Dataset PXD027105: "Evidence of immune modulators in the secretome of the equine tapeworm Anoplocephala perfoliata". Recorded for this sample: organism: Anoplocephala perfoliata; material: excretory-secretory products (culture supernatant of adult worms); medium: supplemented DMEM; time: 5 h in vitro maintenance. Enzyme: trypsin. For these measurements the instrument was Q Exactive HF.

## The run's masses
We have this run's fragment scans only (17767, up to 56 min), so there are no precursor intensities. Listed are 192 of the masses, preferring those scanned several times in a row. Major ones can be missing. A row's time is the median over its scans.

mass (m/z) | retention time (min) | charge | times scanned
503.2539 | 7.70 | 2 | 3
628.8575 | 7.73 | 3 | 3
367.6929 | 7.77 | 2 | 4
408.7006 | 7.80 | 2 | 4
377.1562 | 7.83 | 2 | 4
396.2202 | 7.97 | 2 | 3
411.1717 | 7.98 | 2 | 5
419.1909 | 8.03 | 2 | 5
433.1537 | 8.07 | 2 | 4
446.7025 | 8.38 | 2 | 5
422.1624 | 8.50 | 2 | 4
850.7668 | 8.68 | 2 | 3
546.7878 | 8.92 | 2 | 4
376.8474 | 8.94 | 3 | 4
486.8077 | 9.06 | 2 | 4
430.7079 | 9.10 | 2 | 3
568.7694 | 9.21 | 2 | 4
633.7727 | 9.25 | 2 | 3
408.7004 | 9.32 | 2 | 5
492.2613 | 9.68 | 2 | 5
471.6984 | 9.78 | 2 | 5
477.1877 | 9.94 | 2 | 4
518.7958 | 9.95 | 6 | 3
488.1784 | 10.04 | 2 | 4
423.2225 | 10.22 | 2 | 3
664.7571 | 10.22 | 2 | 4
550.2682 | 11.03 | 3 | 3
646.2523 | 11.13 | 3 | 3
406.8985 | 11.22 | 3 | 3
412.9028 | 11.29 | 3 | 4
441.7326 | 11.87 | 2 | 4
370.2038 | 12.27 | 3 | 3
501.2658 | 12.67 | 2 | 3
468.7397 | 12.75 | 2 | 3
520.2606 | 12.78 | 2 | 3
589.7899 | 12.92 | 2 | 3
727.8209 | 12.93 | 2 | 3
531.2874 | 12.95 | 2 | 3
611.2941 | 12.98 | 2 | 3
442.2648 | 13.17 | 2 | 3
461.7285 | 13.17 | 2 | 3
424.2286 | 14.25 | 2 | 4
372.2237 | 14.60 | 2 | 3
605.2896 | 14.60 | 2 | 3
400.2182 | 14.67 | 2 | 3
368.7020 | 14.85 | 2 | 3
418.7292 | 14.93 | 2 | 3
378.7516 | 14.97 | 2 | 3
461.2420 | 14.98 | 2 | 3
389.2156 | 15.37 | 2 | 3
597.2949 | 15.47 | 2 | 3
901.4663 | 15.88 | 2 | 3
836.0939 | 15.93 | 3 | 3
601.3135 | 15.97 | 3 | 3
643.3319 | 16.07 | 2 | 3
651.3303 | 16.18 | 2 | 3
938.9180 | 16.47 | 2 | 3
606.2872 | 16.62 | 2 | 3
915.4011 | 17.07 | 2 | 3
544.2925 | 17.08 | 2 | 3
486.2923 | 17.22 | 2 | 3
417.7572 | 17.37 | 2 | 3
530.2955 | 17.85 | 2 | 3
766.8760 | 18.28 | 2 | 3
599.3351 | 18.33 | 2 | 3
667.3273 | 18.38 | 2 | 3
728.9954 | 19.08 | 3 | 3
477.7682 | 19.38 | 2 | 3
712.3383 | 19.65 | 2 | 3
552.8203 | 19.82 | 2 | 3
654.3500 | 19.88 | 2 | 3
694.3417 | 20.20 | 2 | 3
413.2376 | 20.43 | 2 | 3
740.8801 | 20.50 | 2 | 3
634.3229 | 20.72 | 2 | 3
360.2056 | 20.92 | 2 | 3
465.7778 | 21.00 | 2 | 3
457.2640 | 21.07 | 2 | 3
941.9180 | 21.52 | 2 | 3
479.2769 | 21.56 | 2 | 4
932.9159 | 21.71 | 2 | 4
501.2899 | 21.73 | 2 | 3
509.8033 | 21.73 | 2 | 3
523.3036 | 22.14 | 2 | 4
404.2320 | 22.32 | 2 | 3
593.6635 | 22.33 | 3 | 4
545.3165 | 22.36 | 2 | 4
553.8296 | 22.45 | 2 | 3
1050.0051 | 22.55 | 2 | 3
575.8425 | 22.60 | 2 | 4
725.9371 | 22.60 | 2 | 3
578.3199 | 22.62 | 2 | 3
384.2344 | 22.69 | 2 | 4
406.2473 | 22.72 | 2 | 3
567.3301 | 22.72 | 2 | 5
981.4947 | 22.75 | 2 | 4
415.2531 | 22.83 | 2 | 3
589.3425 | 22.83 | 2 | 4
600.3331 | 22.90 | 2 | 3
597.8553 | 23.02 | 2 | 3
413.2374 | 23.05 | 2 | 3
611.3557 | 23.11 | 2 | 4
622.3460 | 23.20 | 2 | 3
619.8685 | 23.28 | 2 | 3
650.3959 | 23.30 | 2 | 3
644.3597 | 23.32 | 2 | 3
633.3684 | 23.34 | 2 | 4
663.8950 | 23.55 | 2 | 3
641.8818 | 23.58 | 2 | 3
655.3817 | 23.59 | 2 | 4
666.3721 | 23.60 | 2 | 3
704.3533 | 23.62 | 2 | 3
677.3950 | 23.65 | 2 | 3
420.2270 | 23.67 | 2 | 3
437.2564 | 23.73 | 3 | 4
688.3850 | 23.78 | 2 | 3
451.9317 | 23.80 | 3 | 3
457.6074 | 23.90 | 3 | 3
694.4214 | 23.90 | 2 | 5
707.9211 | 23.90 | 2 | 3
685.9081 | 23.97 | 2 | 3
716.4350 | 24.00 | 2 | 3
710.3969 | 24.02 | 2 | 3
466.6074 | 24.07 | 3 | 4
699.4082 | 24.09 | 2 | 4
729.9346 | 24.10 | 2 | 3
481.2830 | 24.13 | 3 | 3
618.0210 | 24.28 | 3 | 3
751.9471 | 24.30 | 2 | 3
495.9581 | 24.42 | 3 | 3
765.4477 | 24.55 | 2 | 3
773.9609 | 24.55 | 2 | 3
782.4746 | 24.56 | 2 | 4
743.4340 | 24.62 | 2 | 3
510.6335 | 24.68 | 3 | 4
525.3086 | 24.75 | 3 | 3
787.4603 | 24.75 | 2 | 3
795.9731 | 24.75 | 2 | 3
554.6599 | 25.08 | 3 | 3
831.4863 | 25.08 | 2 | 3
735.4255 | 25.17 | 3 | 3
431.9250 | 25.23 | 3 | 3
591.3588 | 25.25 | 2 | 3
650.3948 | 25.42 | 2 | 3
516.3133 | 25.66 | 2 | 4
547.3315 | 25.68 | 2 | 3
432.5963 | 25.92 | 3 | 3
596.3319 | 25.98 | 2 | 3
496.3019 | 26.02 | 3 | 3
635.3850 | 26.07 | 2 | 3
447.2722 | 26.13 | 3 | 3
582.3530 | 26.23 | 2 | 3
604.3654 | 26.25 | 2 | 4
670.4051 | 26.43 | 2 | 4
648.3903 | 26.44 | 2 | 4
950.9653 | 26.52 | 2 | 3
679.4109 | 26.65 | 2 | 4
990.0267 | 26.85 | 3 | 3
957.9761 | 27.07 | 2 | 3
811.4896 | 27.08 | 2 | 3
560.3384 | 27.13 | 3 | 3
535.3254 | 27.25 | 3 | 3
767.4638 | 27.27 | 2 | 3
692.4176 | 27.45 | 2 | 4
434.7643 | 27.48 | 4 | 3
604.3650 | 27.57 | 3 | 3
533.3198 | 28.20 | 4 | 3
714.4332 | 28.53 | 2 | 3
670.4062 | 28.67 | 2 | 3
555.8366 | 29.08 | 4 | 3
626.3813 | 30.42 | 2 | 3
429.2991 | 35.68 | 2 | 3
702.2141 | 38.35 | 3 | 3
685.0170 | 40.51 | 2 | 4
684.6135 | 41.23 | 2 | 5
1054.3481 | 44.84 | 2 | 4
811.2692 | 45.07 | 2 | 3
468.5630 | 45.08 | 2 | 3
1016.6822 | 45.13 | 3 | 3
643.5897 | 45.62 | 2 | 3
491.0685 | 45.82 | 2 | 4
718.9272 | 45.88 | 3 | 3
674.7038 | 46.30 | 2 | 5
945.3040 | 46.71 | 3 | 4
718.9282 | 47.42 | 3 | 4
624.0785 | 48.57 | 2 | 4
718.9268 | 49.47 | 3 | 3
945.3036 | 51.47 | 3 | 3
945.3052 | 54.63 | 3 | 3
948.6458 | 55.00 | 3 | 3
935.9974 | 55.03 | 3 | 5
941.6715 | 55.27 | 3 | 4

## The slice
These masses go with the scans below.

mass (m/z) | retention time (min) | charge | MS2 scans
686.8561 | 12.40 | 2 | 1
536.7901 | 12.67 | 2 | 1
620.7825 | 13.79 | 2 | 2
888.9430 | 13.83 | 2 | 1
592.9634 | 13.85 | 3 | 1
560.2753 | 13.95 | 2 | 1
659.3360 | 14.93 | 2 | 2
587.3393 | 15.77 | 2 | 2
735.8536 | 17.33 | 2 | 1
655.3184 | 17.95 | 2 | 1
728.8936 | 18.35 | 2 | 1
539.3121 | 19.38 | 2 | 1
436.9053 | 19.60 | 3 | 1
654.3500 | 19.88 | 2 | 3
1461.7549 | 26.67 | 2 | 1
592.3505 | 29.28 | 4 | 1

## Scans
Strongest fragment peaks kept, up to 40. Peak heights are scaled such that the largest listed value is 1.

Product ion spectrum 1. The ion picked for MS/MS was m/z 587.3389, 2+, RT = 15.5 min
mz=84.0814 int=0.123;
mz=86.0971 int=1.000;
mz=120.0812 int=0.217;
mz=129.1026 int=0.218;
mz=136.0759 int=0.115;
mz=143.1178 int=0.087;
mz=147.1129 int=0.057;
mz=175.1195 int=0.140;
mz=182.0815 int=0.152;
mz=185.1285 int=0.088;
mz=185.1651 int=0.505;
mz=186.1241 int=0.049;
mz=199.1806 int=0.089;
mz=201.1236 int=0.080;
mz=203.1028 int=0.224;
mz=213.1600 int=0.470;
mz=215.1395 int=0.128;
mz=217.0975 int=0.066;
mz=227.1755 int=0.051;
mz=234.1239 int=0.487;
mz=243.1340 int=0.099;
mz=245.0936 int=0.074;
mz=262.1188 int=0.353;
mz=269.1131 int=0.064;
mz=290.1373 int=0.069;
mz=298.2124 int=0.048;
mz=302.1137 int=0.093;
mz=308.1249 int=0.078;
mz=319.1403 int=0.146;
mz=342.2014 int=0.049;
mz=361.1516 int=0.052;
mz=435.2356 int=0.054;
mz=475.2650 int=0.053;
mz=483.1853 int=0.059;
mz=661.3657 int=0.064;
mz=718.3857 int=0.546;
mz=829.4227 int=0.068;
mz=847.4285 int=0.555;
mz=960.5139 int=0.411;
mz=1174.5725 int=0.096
Likeliest peptide: VLIEGSVNSVR via the M+1 peak
Confidence: 99%
Labelled peaks: immonium L/I = 86.0971 | y_1 = 175.1195 | a_2 = 185.1651 | internal-LI-CO = 199.1806 | b_2 = 213.1600 | internal-IE-CO = 215.1395 | internal-LI = 227.1755 | internal-IE = 243.1340 | y_4 = 475.2650 | y_6 = 661.3657 | y_7 = 718.3857 | y_8-H2O = 829.4227 | y_8 = 847.4285 | y_9 = 960.5139

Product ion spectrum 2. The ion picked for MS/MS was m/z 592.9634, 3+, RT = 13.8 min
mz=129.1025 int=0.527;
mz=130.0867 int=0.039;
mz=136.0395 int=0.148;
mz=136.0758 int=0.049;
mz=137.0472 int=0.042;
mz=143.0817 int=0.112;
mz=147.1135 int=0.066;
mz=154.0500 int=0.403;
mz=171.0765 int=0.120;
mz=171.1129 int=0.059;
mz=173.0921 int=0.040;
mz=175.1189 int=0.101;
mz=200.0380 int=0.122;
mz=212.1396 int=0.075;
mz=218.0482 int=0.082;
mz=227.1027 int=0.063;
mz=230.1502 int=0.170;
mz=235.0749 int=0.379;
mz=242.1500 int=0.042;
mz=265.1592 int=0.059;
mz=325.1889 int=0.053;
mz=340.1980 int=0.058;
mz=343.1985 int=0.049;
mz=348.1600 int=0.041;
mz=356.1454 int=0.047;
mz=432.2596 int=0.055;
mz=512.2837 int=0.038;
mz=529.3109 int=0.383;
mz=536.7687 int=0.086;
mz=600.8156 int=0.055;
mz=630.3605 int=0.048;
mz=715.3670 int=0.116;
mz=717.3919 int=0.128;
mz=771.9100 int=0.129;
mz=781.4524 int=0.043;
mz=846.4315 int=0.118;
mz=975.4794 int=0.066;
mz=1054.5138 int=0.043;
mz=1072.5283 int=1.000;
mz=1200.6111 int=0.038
Likeliest peptide: SM(ox)LGATKPEESTPGSLR
Confidence: 99%
Labelled peaks: b_2-CH4SO = 171.0765 | internal-LG = 171.1129 | internal-AT = 173.0921 | y_1 = 175.1189 | internal-TK-H2O = 212.1396 | internal-PE = 227.1027 | internal-TK = 230.1502 | b_2 = 235.0749 | internal-LGA = 242.1500 | y_5²⁺ = 265.1592 | internal-LGAT = 343.1985 | b_3 = 348.1600 | internal-PEE = 356.1454 | y_4 = 432.2596 | y_5-NH3 = 512.2837 | y_5 = 529.3109 | y_10²⁺ = 536.7687 | y_11²⁺ = 600.8156 | y_6 = 630.3605 | y_14²⁺ = 715.3670 | y_7 = 717.3919 | y_15²⁺ = 771.9100 | y_8 = 846.4315 | y_9 = 975.4794 | y_10-H2O = 1054.5138 | y_10 = 1072.5283 | y_11 = 1200.6111

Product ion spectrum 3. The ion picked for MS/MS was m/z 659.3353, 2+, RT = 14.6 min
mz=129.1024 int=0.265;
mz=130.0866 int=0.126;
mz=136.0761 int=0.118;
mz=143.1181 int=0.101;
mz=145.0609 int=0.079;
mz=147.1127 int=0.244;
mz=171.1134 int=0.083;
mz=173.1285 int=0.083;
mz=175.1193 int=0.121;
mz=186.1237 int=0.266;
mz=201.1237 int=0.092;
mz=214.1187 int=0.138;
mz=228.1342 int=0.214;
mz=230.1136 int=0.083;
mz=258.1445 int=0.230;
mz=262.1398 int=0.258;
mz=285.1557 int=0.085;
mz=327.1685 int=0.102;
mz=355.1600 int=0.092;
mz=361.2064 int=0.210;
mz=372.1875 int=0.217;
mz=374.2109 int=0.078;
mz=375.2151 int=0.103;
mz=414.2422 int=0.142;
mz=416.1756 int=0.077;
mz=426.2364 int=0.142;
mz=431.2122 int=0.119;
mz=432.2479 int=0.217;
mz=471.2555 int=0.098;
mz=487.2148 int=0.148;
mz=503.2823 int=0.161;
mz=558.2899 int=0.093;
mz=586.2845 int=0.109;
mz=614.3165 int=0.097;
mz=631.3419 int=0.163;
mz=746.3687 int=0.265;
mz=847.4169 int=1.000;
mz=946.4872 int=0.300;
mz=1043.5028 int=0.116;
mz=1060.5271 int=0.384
Likeliest peptide: SGINVTDQAAVDK
Confidence: 99%
Labelled peaks: y_1-H2O = 129.1024 | y_1-NH3 = 130.0866 | internal-GI-CO = 143.1181 | b_2 = 145.0609 | y_1 = 147.1127 | internal-GI = 171.1134 | internal-VT-CO = 173.1285 | internal-NV-CO = 186.1237 | internal-VT = 201.1237 | internal-NV = 214.1187 | internal-IN = 228.1342 | b_3 = 258.1445 | y_2 = 262.1398 | internal-GIN = 285.1557 | b_4-NH3 = 355.1600 | y_3 = 361.2064 | b_4 = 372.1875 | internal-TDQA = 416.1756 | y_4 = 432.2479 | b_5 = 471.2555 | y_5 = 503.2823 | y_6-NH3 = 614.3165 | y_6 = 631.3419 | y_7 = 746.3687 | y_8 = 847.4169 | y_9 = 946.4872 | y_10-NH3 = 1043.5028 | y_10 = 1060.5271

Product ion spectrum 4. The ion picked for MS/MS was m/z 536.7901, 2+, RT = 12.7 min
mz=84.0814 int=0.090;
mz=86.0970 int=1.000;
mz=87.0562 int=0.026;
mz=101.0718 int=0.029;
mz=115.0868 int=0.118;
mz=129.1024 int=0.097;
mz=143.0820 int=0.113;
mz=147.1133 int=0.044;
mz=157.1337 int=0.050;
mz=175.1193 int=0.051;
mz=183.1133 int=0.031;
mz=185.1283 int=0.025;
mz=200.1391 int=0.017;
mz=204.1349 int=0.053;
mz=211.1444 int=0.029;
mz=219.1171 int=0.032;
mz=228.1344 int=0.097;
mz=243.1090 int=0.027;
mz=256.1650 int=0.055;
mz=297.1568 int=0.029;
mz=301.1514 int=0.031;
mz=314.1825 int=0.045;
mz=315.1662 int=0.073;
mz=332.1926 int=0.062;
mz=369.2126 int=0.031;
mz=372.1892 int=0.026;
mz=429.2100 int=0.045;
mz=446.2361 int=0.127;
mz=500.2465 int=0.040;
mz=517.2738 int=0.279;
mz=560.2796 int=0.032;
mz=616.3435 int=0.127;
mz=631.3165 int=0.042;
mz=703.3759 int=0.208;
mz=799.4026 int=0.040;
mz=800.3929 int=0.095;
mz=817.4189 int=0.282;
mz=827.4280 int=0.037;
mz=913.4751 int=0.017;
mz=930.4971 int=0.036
Likeliest peptide: AAINSVANQGK
Confidence: 99%
Labelled peaks: immonium K-NH3 = 84.0814 | immonium L/I = 86.0970 | immonium N = 87.0562 | immonium Q = 101.0718 | a_2 = 115.0868 | y_1-H2O = 129.1024 | b_2 = 143.0820 | y_1 = 147.1133 | internal-AI-CO = 157.1337 | internal-AI = 185.1283 | internal-IN-CO = 200.1391 | y_2 = 204.1349 | internal-IN = 228.1344 | internal-NQ = 243.1090 | b_3 = 256.1650 | internal-NSV = 301.1514 | y_3-H2O = 314.1825 | y_3-NH3 = 315.1662 | y_3 = 332.1926 | internal-NSVA = 372.1892 | y_4-NH3 = 429.2100 | y_4 = 446.2361 | y_5-NH3 = 500.2465 | y_5 = 517.2738 | y_6 = 616.3435 | y_7 = 703.3759 | y_8-H2O = 799.4026 | y_8-NH3 = 800.3929 | y_8 = 817.4189 | y_9-NH3 = 913.4751 | y_9 = 930.4971

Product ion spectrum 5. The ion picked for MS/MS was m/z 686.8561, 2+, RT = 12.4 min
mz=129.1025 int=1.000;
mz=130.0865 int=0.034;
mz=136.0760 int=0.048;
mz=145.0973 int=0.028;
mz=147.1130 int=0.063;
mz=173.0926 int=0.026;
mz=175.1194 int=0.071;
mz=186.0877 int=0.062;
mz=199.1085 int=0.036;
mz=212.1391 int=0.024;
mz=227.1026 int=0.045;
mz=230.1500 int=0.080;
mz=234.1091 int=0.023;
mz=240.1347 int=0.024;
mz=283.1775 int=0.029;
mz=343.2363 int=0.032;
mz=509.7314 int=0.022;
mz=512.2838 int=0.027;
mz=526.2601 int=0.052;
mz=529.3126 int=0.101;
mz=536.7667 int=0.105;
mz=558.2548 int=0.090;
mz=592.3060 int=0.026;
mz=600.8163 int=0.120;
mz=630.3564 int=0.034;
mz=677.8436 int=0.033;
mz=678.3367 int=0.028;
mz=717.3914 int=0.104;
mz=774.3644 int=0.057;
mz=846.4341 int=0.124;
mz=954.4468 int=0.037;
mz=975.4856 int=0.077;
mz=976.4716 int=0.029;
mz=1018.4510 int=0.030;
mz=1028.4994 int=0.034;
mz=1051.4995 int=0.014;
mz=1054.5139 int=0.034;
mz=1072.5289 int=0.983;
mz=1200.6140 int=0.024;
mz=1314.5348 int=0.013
Against scan 2, this peptide measures about 404.17 Da lighter. Shared peaks include scan 2's y_5, y_6, y_7, y_8, y_9, y_10, y_10²⁺ and y_11²⁺.
Likeliest peptide: ATKPEESTPGSLR
Confidence: 99%
Labelled peaks: a_2 = 145.0973 | b_2 = 173.0926 | y_1 = 175.1194 | internal-TP = 199.1085 | internal-TK-H2O = 212.1391 | internal-PE = 227.1026 | internal-TK = 230.1500 | b_3-H2O = 283.1775 | y_5-NH3 = 512.2838 | y_5 = 529.3126 | y_10²⁺ = 536.7667 | y_11-NH3²⁺ = 592.3060 | y_11²⁺ = 600.8163 | y_6 = 630.3564 | y_7 = 717.3914 | y_8 = 846.4341 | y_9 = 975.4856 | y_10-H2O = 1054.5139 | y_10 = 1072.5289

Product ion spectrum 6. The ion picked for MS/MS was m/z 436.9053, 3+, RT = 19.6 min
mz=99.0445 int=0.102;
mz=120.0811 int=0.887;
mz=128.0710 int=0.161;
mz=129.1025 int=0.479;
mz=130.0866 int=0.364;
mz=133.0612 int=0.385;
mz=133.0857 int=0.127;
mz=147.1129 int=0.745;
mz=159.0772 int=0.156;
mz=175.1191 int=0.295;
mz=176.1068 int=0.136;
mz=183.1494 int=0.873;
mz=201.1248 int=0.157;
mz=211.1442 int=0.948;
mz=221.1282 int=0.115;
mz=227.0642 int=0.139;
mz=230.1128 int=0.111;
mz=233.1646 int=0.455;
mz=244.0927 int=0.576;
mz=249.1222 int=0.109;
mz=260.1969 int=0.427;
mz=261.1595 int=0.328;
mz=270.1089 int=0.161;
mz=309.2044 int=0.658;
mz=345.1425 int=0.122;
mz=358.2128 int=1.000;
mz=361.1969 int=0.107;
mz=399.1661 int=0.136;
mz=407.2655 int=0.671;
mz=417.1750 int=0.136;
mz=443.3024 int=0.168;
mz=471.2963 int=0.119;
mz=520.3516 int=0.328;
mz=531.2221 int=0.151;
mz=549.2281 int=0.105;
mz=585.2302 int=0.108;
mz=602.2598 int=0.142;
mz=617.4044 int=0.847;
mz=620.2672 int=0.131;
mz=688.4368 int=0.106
Likeliest peptide: DQFTGAAPIFIK via the M+1 peak
Confidence: 99%
Labelled peaks: immonium F = 120.0811 | y_1-H2O = 129.1025 | y_1-NH3 = 130.0866 | y_1 = 147.1129 | internal-TG = 159.0772 | internal-PI-CO = 183.1494 | internal-PI = 211.1442 | internal-FT-CO = 221.1282 | b_2-NH3 = 227.0642 | internal-TGA = 230.1128 | internal-IF-CO = 233.1646 | b_2 = 244.0927 | internal-FT = 249.1222 | y_2 = 260.1969 | internal-IF = 261.1595 | y_5²⁺ = 309.2044 | internal-PIF = 358.2128 | y_3 = 407.2655 | internal-PIFI = 471.2963 | y_4 = 520.3516 | b_5-H2O = 531.2221 | b_5 = 549.2281 | b_6-H2O = 602.2598 | y_5 = 617.4044 | b_6 = 620.2672 | y_6 = 688.4368

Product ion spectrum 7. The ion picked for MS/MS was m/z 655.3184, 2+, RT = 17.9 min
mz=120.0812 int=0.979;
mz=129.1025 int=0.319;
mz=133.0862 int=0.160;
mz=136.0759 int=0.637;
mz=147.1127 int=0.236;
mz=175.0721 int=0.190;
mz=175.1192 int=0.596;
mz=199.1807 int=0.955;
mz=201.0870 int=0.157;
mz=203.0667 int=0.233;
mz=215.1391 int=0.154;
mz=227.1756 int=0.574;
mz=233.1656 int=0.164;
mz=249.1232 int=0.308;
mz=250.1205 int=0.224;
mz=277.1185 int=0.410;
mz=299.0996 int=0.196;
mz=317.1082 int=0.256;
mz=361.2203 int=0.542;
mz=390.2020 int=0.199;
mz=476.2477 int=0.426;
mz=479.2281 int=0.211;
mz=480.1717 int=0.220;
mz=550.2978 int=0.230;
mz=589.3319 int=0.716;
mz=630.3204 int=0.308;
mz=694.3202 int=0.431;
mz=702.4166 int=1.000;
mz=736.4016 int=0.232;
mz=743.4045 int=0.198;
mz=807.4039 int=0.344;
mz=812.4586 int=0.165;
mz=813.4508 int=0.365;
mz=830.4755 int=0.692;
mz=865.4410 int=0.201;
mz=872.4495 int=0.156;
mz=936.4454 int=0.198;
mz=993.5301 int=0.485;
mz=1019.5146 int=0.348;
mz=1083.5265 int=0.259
Likeliest peptide: DSNYQLLDSVR
Confidence: 90%
Labelled peaks: immonium Y = 136.0759 | a_2 = 175.0721 | y_1 = 175.1192 | internal-LL-CO = 199.1807 | b_2 = 203.0667 | internal-LL = 227.1756 | b_3-H2O = 299.0996 | b_3 = 317.1082 | y_3 = 361.2203 | y_4 = 476.2477 | b_4 = 480.1717 | y_5 = 589.3319 | y_6 = 702.4166 | y_7-H2O = 812.4586 | y_7-NH3 = 813.4508 | y_7 = 830.4755 | y_8 = 993.5301

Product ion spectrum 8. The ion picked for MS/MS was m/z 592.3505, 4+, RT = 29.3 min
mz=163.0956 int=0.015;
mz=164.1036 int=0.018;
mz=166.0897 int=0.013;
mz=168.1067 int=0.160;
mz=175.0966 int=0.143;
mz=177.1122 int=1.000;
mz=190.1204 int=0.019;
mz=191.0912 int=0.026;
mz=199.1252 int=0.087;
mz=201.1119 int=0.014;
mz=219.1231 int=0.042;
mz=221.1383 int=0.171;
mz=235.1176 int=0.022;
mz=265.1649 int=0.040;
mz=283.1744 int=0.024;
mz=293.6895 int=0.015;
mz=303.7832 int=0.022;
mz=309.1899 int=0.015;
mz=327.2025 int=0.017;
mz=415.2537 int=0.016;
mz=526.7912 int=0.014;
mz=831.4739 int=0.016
Likeliest peptide: unassigned

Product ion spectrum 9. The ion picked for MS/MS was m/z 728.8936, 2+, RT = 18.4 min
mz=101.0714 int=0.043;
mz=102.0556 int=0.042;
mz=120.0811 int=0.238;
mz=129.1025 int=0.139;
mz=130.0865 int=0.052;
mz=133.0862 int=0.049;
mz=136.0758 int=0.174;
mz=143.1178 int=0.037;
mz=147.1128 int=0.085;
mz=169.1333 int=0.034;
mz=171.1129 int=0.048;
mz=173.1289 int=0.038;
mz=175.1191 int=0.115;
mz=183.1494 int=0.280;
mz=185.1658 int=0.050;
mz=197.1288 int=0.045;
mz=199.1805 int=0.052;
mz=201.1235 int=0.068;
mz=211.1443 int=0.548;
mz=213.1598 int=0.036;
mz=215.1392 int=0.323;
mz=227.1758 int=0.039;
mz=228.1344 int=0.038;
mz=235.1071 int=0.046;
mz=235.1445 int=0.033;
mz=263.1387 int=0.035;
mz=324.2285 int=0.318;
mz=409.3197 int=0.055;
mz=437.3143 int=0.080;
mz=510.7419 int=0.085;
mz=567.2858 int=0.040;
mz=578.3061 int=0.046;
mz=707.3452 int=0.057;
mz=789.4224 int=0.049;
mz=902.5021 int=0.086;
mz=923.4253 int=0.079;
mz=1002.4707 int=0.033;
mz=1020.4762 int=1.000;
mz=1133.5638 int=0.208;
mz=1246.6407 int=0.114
Likeliest peptide: IPILPSEEFQQR
Confidence: 99%
Labelled peaks: immonium Q = 101.0714 | immonium E = 102.0556 | immonium F = 120.0811 | y_1 = 175.1191 | a_2 = 183.1494 | internal-IL-CO = 199.1805 | b_2 = 211.1443 | internal-IL = 227.1758 | b_3 = 324.2285 | a_4 = 409.3197 | b_4 = 437.3143 | y_8²⁺ = 510.7419 | y_9²⁺ = 567.2858 | y_4 = 578.3061 | y_5 = 707.3452 | y_7 = 923.4253 | y_8-H2O = 1002.4707 | y_8 = 1020.4762 | y_9 = 1133.5638 | y_10 = 1246.6407

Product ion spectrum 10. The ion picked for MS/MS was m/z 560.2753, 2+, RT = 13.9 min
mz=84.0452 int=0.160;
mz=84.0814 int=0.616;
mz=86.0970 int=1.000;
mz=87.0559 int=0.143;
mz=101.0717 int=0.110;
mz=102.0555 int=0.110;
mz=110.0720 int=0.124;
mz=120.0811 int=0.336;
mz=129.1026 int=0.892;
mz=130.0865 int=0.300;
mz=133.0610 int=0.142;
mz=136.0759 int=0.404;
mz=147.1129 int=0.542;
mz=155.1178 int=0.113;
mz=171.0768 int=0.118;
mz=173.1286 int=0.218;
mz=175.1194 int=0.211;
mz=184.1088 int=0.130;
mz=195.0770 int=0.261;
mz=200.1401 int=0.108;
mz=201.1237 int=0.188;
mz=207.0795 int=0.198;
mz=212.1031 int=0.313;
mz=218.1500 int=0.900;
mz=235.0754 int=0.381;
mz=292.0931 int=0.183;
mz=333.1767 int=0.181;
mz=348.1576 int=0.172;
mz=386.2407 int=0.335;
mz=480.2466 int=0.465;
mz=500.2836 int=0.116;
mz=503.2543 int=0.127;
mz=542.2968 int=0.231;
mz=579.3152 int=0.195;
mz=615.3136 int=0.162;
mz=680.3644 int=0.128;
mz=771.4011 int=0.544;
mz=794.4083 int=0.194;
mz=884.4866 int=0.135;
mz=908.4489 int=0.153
Likeliest peptide: NPNNTVFDAK
Confidence: 99%
Labelled peaks: immonium K-NH3 = 84.0814 | a_1 = 87.0559 | immonium F = 120.0811 | y_1-H2O = 129.1026 | y_1-NH3 = 130.0865 | y_1 = 147.1129 | a_2 = 184.1088 | b_2-NH3 = 195.0770 | y_2-H2O = 200.1401 | y_2-NH3 = 201.1237 | b_2 = 212.1031 | y_2 = 218.1500 | y_3 = 333.1767 | y_4 = 480.2466 | y_9²⁺ = 503.2543 | y_5 = 579.3152 | y_6 = 680.3644 | y_7 = 794.4083 | y_8 = 908.4489

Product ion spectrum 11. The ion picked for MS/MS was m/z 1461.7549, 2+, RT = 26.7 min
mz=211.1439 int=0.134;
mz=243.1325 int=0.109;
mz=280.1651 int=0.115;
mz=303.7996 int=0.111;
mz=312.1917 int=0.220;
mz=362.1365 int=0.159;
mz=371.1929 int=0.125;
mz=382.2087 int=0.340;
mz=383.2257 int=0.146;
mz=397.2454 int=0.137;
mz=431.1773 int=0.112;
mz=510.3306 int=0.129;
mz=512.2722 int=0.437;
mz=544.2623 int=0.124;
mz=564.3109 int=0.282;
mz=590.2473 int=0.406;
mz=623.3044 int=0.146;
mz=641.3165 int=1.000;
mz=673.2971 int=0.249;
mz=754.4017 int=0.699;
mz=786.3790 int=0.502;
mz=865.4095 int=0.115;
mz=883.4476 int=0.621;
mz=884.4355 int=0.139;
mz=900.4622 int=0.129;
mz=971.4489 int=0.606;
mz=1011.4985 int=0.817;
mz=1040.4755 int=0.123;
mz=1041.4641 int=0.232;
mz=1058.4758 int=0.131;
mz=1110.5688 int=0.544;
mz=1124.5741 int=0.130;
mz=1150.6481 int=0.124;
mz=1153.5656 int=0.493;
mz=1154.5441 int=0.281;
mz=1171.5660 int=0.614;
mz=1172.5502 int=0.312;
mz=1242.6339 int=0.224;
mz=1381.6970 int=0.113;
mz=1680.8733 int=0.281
Likeliest peptide: no peptide assigned

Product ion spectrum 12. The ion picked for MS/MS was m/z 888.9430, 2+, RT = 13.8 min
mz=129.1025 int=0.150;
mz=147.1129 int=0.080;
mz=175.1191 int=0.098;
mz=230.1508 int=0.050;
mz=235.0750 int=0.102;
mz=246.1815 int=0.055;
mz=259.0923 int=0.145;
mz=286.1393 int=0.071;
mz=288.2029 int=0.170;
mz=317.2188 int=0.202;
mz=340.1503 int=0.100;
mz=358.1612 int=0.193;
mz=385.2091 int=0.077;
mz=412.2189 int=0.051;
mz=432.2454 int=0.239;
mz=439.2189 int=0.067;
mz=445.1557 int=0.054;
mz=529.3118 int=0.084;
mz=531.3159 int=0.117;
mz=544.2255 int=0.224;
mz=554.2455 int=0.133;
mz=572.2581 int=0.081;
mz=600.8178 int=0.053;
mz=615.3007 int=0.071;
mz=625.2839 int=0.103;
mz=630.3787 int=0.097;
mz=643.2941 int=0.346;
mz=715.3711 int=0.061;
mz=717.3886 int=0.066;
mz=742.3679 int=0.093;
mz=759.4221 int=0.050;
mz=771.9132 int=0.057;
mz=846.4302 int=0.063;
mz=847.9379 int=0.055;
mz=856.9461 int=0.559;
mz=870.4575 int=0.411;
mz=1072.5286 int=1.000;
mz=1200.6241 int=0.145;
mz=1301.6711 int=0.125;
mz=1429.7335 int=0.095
The same neutral mass as scan 2, at another charge and at about the same time. Shared peaks include that scan's y_5, y_7, y_8, y_10, y_11, y_11²⁺, y_14²⁺ and y_15²⁺.
Likeliest peptide: SM(ox)LGATKPEESTPGSLR
Confidence: 99%
Labelled peaks: y_1 = 175.1191 | b_2 = 235.0750 | internal-STP = 286.1393 | y_2 = 288.2029 | b_5-CH4SO = 412.2189 | y_5 = 529.3118 | internal-PEEST = 544.2255 | y_11²⁺ = 600.8178 | y_14²⁺ = 715.3711 | y_7 = 717.3886 | y_15²⁺ = 771.9132 | y_8 = 846.4302 | parent-CH4SO²⁺ = 856.9461 | y_10 = 1072.5286 | y_11 = 1200.6241 | y_12 = 1301.6711 | y_14 = 1429.7335

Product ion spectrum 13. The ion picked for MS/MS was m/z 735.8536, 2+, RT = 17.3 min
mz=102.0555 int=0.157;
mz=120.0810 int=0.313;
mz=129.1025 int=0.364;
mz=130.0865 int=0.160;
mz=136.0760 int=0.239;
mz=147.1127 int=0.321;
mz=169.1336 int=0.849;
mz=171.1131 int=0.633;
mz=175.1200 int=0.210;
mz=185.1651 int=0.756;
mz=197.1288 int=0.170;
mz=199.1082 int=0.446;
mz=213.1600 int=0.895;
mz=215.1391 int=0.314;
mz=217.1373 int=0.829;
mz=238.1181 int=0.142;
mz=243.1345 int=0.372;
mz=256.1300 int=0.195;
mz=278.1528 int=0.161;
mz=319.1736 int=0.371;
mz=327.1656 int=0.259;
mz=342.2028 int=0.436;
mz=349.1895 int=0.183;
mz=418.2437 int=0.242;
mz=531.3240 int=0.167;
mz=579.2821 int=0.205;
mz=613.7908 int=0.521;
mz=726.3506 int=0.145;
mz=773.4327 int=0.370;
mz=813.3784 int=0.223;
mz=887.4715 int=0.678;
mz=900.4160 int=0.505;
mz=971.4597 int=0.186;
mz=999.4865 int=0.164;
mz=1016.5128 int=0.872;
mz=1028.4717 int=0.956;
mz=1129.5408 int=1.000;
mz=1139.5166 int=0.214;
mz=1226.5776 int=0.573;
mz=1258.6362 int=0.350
Likeliest peptide: IMPTGASSFTEAMK
Confidence: 99%
Labelled peaks: immonium E = 102.0555 | immonium F = 120.0810 | y_1-H2O = 129.1025 | y_1-NH3 = 130.0865 | y_1 = 147.1127 | a_2 = 217.1373 | internal-PTG-H2O = 238.1181 | internal-PTG = 256.1300 | y_2 = 278.1528 | internal-PTGA = 327.1656 | y_3 = 349.1895 | y_5 = 579.2821 | y_12²⁺ = 613.7908 | y_6 = 726.3506 | y_7 = 813.3784 | y_8 = 900.4160 | y_9 = 971.4597 | y_10 = 1028.4717 | y_12 = 1226.5776

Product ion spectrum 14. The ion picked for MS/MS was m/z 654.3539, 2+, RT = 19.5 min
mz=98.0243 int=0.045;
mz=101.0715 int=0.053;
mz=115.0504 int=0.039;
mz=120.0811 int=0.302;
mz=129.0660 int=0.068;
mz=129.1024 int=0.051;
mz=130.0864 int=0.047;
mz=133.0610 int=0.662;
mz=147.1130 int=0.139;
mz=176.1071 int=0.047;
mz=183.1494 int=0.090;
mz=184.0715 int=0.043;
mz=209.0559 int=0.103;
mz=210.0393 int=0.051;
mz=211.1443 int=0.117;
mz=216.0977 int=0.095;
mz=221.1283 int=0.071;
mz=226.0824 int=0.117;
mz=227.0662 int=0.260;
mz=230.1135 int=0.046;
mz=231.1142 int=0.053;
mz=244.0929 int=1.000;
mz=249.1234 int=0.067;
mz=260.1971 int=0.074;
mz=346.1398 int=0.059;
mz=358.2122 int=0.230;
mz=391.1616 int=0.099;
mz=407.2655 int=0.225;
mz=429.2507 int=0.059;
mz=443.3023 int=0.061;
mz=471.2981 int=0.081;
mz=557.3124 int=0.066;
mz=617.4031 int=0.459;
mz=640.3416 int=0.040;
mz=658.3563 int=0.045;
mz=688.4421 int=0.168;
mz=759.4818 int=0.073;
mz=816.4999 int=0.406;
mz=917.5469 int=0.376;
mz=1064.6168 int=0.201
Likeliest peptide: DQFTGAAPIFIK
Confidence: 99%
Labelled peaks: immonium Q = 101.0715 | immonium F = 120.0811 | internal-GA = 129.0660 | y_1-H2O = 129.1024 | y_1-NH3 = 130.0864 | y_1 = 147.1130 | internal-PI-CO = 183.1494 | internal-PI = 211.1443 | a_2 = 216.0977 | internal-FT-CO = 221.1283 | b_2-H2O = 226.0824 | b_2-NH3 = 227.0662 | internal-TGA = 230.1135 | internal-FT-H2O = 231.1142 | b_2 = 244.0929 | internal-FT = 249.1234 | y_2 = 260.1971 | internal-PIF = 358.2122 | b_3 = 391.1616 | y_3 = 407.2655 | internal-APIF = 429.2507 | internal-PIFI = 471.2981 | y_5 = 617.4031 | y_6 = 688.4421 | y_7 = 759.4818 | y_8 = 816.4999 | y_9 = 917.5469 | y_10 = 1064.6168

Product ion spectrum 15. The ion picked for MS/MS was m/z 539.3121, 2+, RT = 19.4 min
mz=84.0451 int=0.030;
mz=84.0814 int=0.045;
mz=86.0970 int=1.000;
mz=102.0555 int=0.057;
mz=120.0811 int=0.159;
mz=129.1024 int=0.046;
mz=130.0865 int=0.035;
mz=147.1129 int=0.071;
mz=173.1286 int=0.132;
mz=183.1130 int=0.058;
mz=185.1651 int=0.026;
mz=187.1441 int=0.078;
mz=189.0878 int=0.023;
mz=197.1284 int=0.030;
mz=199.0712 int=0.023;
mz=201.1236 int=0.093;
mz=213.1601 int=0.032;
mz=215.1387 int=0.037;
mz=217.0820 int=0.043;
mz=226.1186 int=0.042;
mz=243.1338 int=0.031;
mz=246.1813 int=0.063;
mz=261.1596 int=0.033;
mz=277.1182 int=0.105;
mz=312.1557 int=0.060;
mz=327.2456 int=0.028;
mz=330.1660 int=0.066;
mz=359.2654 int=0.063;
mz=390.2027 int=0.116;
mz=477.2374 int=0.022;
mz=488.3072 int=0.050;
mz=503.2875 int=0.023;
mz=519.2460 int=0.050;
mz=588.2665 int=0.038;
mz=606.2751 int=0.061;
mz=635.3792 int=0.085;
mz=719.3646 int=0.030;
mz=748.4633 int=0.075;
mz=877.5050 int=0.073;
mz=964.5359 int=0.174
Likeliest peptide: SIFIEEIVK
Confidence: 80%
Labelled peaks: immonium E-H2O = 84.0451 | immonium K-NH3 = 84.0814 | immonium L/I = 86.0970 | immonium E = 102.0555 | immonium F = 120.0811 | y_1-H2O = 129.1024 | y_1-NH3 = 130.0865 | y_1 = 147.1129 | a_2 = 173.1286 | b_2-H2O = 183.1130 | internal-IV-CO = 185.1651 | b_2 = 201.1236 | internal-IV = 213.1601 | internal-IE-CO = 215.1387 | internal-IE = 243.1338 | y_2 = 246.1813 | internal-IF = 261.1596 | y_3 = 359.2654 | internal-FIE = 390.2027 | y_4 = 488.3072 | internal-IFIE = 503.2875 | internal-FIEE = 519.2460 | b_6 = 719.3646 | y_7 = 877.5050

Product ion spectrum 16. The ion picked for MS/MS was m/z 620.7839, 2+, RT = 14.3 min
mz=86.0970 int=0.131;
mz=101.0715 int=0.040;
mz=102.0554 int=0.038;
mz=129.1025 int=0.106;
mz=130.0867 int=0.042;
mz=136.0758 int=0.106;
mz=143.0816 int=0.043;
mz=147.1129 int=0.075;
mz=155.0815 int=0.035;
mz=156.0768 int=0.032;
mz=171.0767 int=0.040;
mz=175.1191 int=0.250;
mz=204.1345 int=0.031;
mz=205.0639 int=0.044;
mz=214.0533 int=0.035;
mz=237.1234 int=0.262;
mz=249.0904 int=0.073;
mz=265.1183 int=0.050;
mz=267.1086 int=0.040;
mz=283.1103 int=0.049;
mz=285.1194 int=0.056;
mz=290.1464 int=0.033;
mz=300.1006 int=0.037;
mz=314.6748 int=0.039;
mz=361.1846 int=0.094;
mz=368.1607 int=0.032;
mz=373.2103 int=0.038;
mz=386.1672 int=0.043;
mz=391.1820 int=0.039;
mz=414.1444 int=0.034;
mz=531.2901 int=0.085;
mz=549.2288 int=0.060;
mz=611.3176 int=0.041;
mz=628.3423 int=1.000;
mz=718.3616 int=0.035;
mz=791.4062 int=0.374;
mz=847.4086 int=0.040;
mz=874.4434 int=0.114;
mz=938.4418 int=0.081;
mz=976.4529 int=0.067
Likeliest peptide: GGSTM(ox)YPGIADR
Confidence: 99%
Labelled peaks: immonium L/I = 86.0970 | immonium Y = 136.0758 | internal-PG = 155.0815 | y_1 = 175.1191 | internal-TM(ox) = 249.0904 | b_4-H2O = 285.1194 | y_2 = 290.1464 | y_6²⁺ = 314.6748 | y_3 = 361.1846 | b_5-CH4SO = 386.1672 | y_5 = 531.2901 | b_6-CH4SO = 549.2288 | y_6-NH3 = 611.3176 | y_6 = 628.3423 | y_7 = 791.4062 | y_8-CH4SO = 874.4434 | y_8 = 938.4418

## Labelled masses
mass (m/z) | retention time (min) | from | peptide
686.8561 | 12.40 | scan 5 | ATKPEESTPGSLR
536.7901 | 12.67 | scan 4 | AAINSVANQGK
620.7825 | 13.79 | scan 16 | GGSTM(ox)YPGIADR
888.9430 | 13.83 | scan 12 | SM(ox)LGATKPEESTPGSLR
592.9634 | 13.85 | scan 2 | SM(ox)LGATKPEESTPGSLR
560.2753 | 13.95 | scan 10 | NPNNTVFDAK
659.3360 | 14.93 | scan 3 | SGINVTDQAAVDK
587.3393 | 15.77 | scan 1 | VLIEGSVNSVR via the M+1 peak
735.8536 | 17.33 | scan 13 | IMPTGASSFTEAMK
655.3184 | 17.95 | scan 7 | DSNYQLLDSVR
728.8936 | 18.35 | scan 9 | IPILPSEEFQQR
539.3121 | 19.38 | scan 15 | SIFIEEIVK (uncertain)
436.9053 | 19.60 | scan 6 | DQFTGAAPIFIK via the M+1 peak
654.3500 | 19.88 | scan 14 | DQFTGAAPIFIK
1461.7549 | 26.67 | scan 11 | no label
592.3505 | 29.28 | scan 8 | no label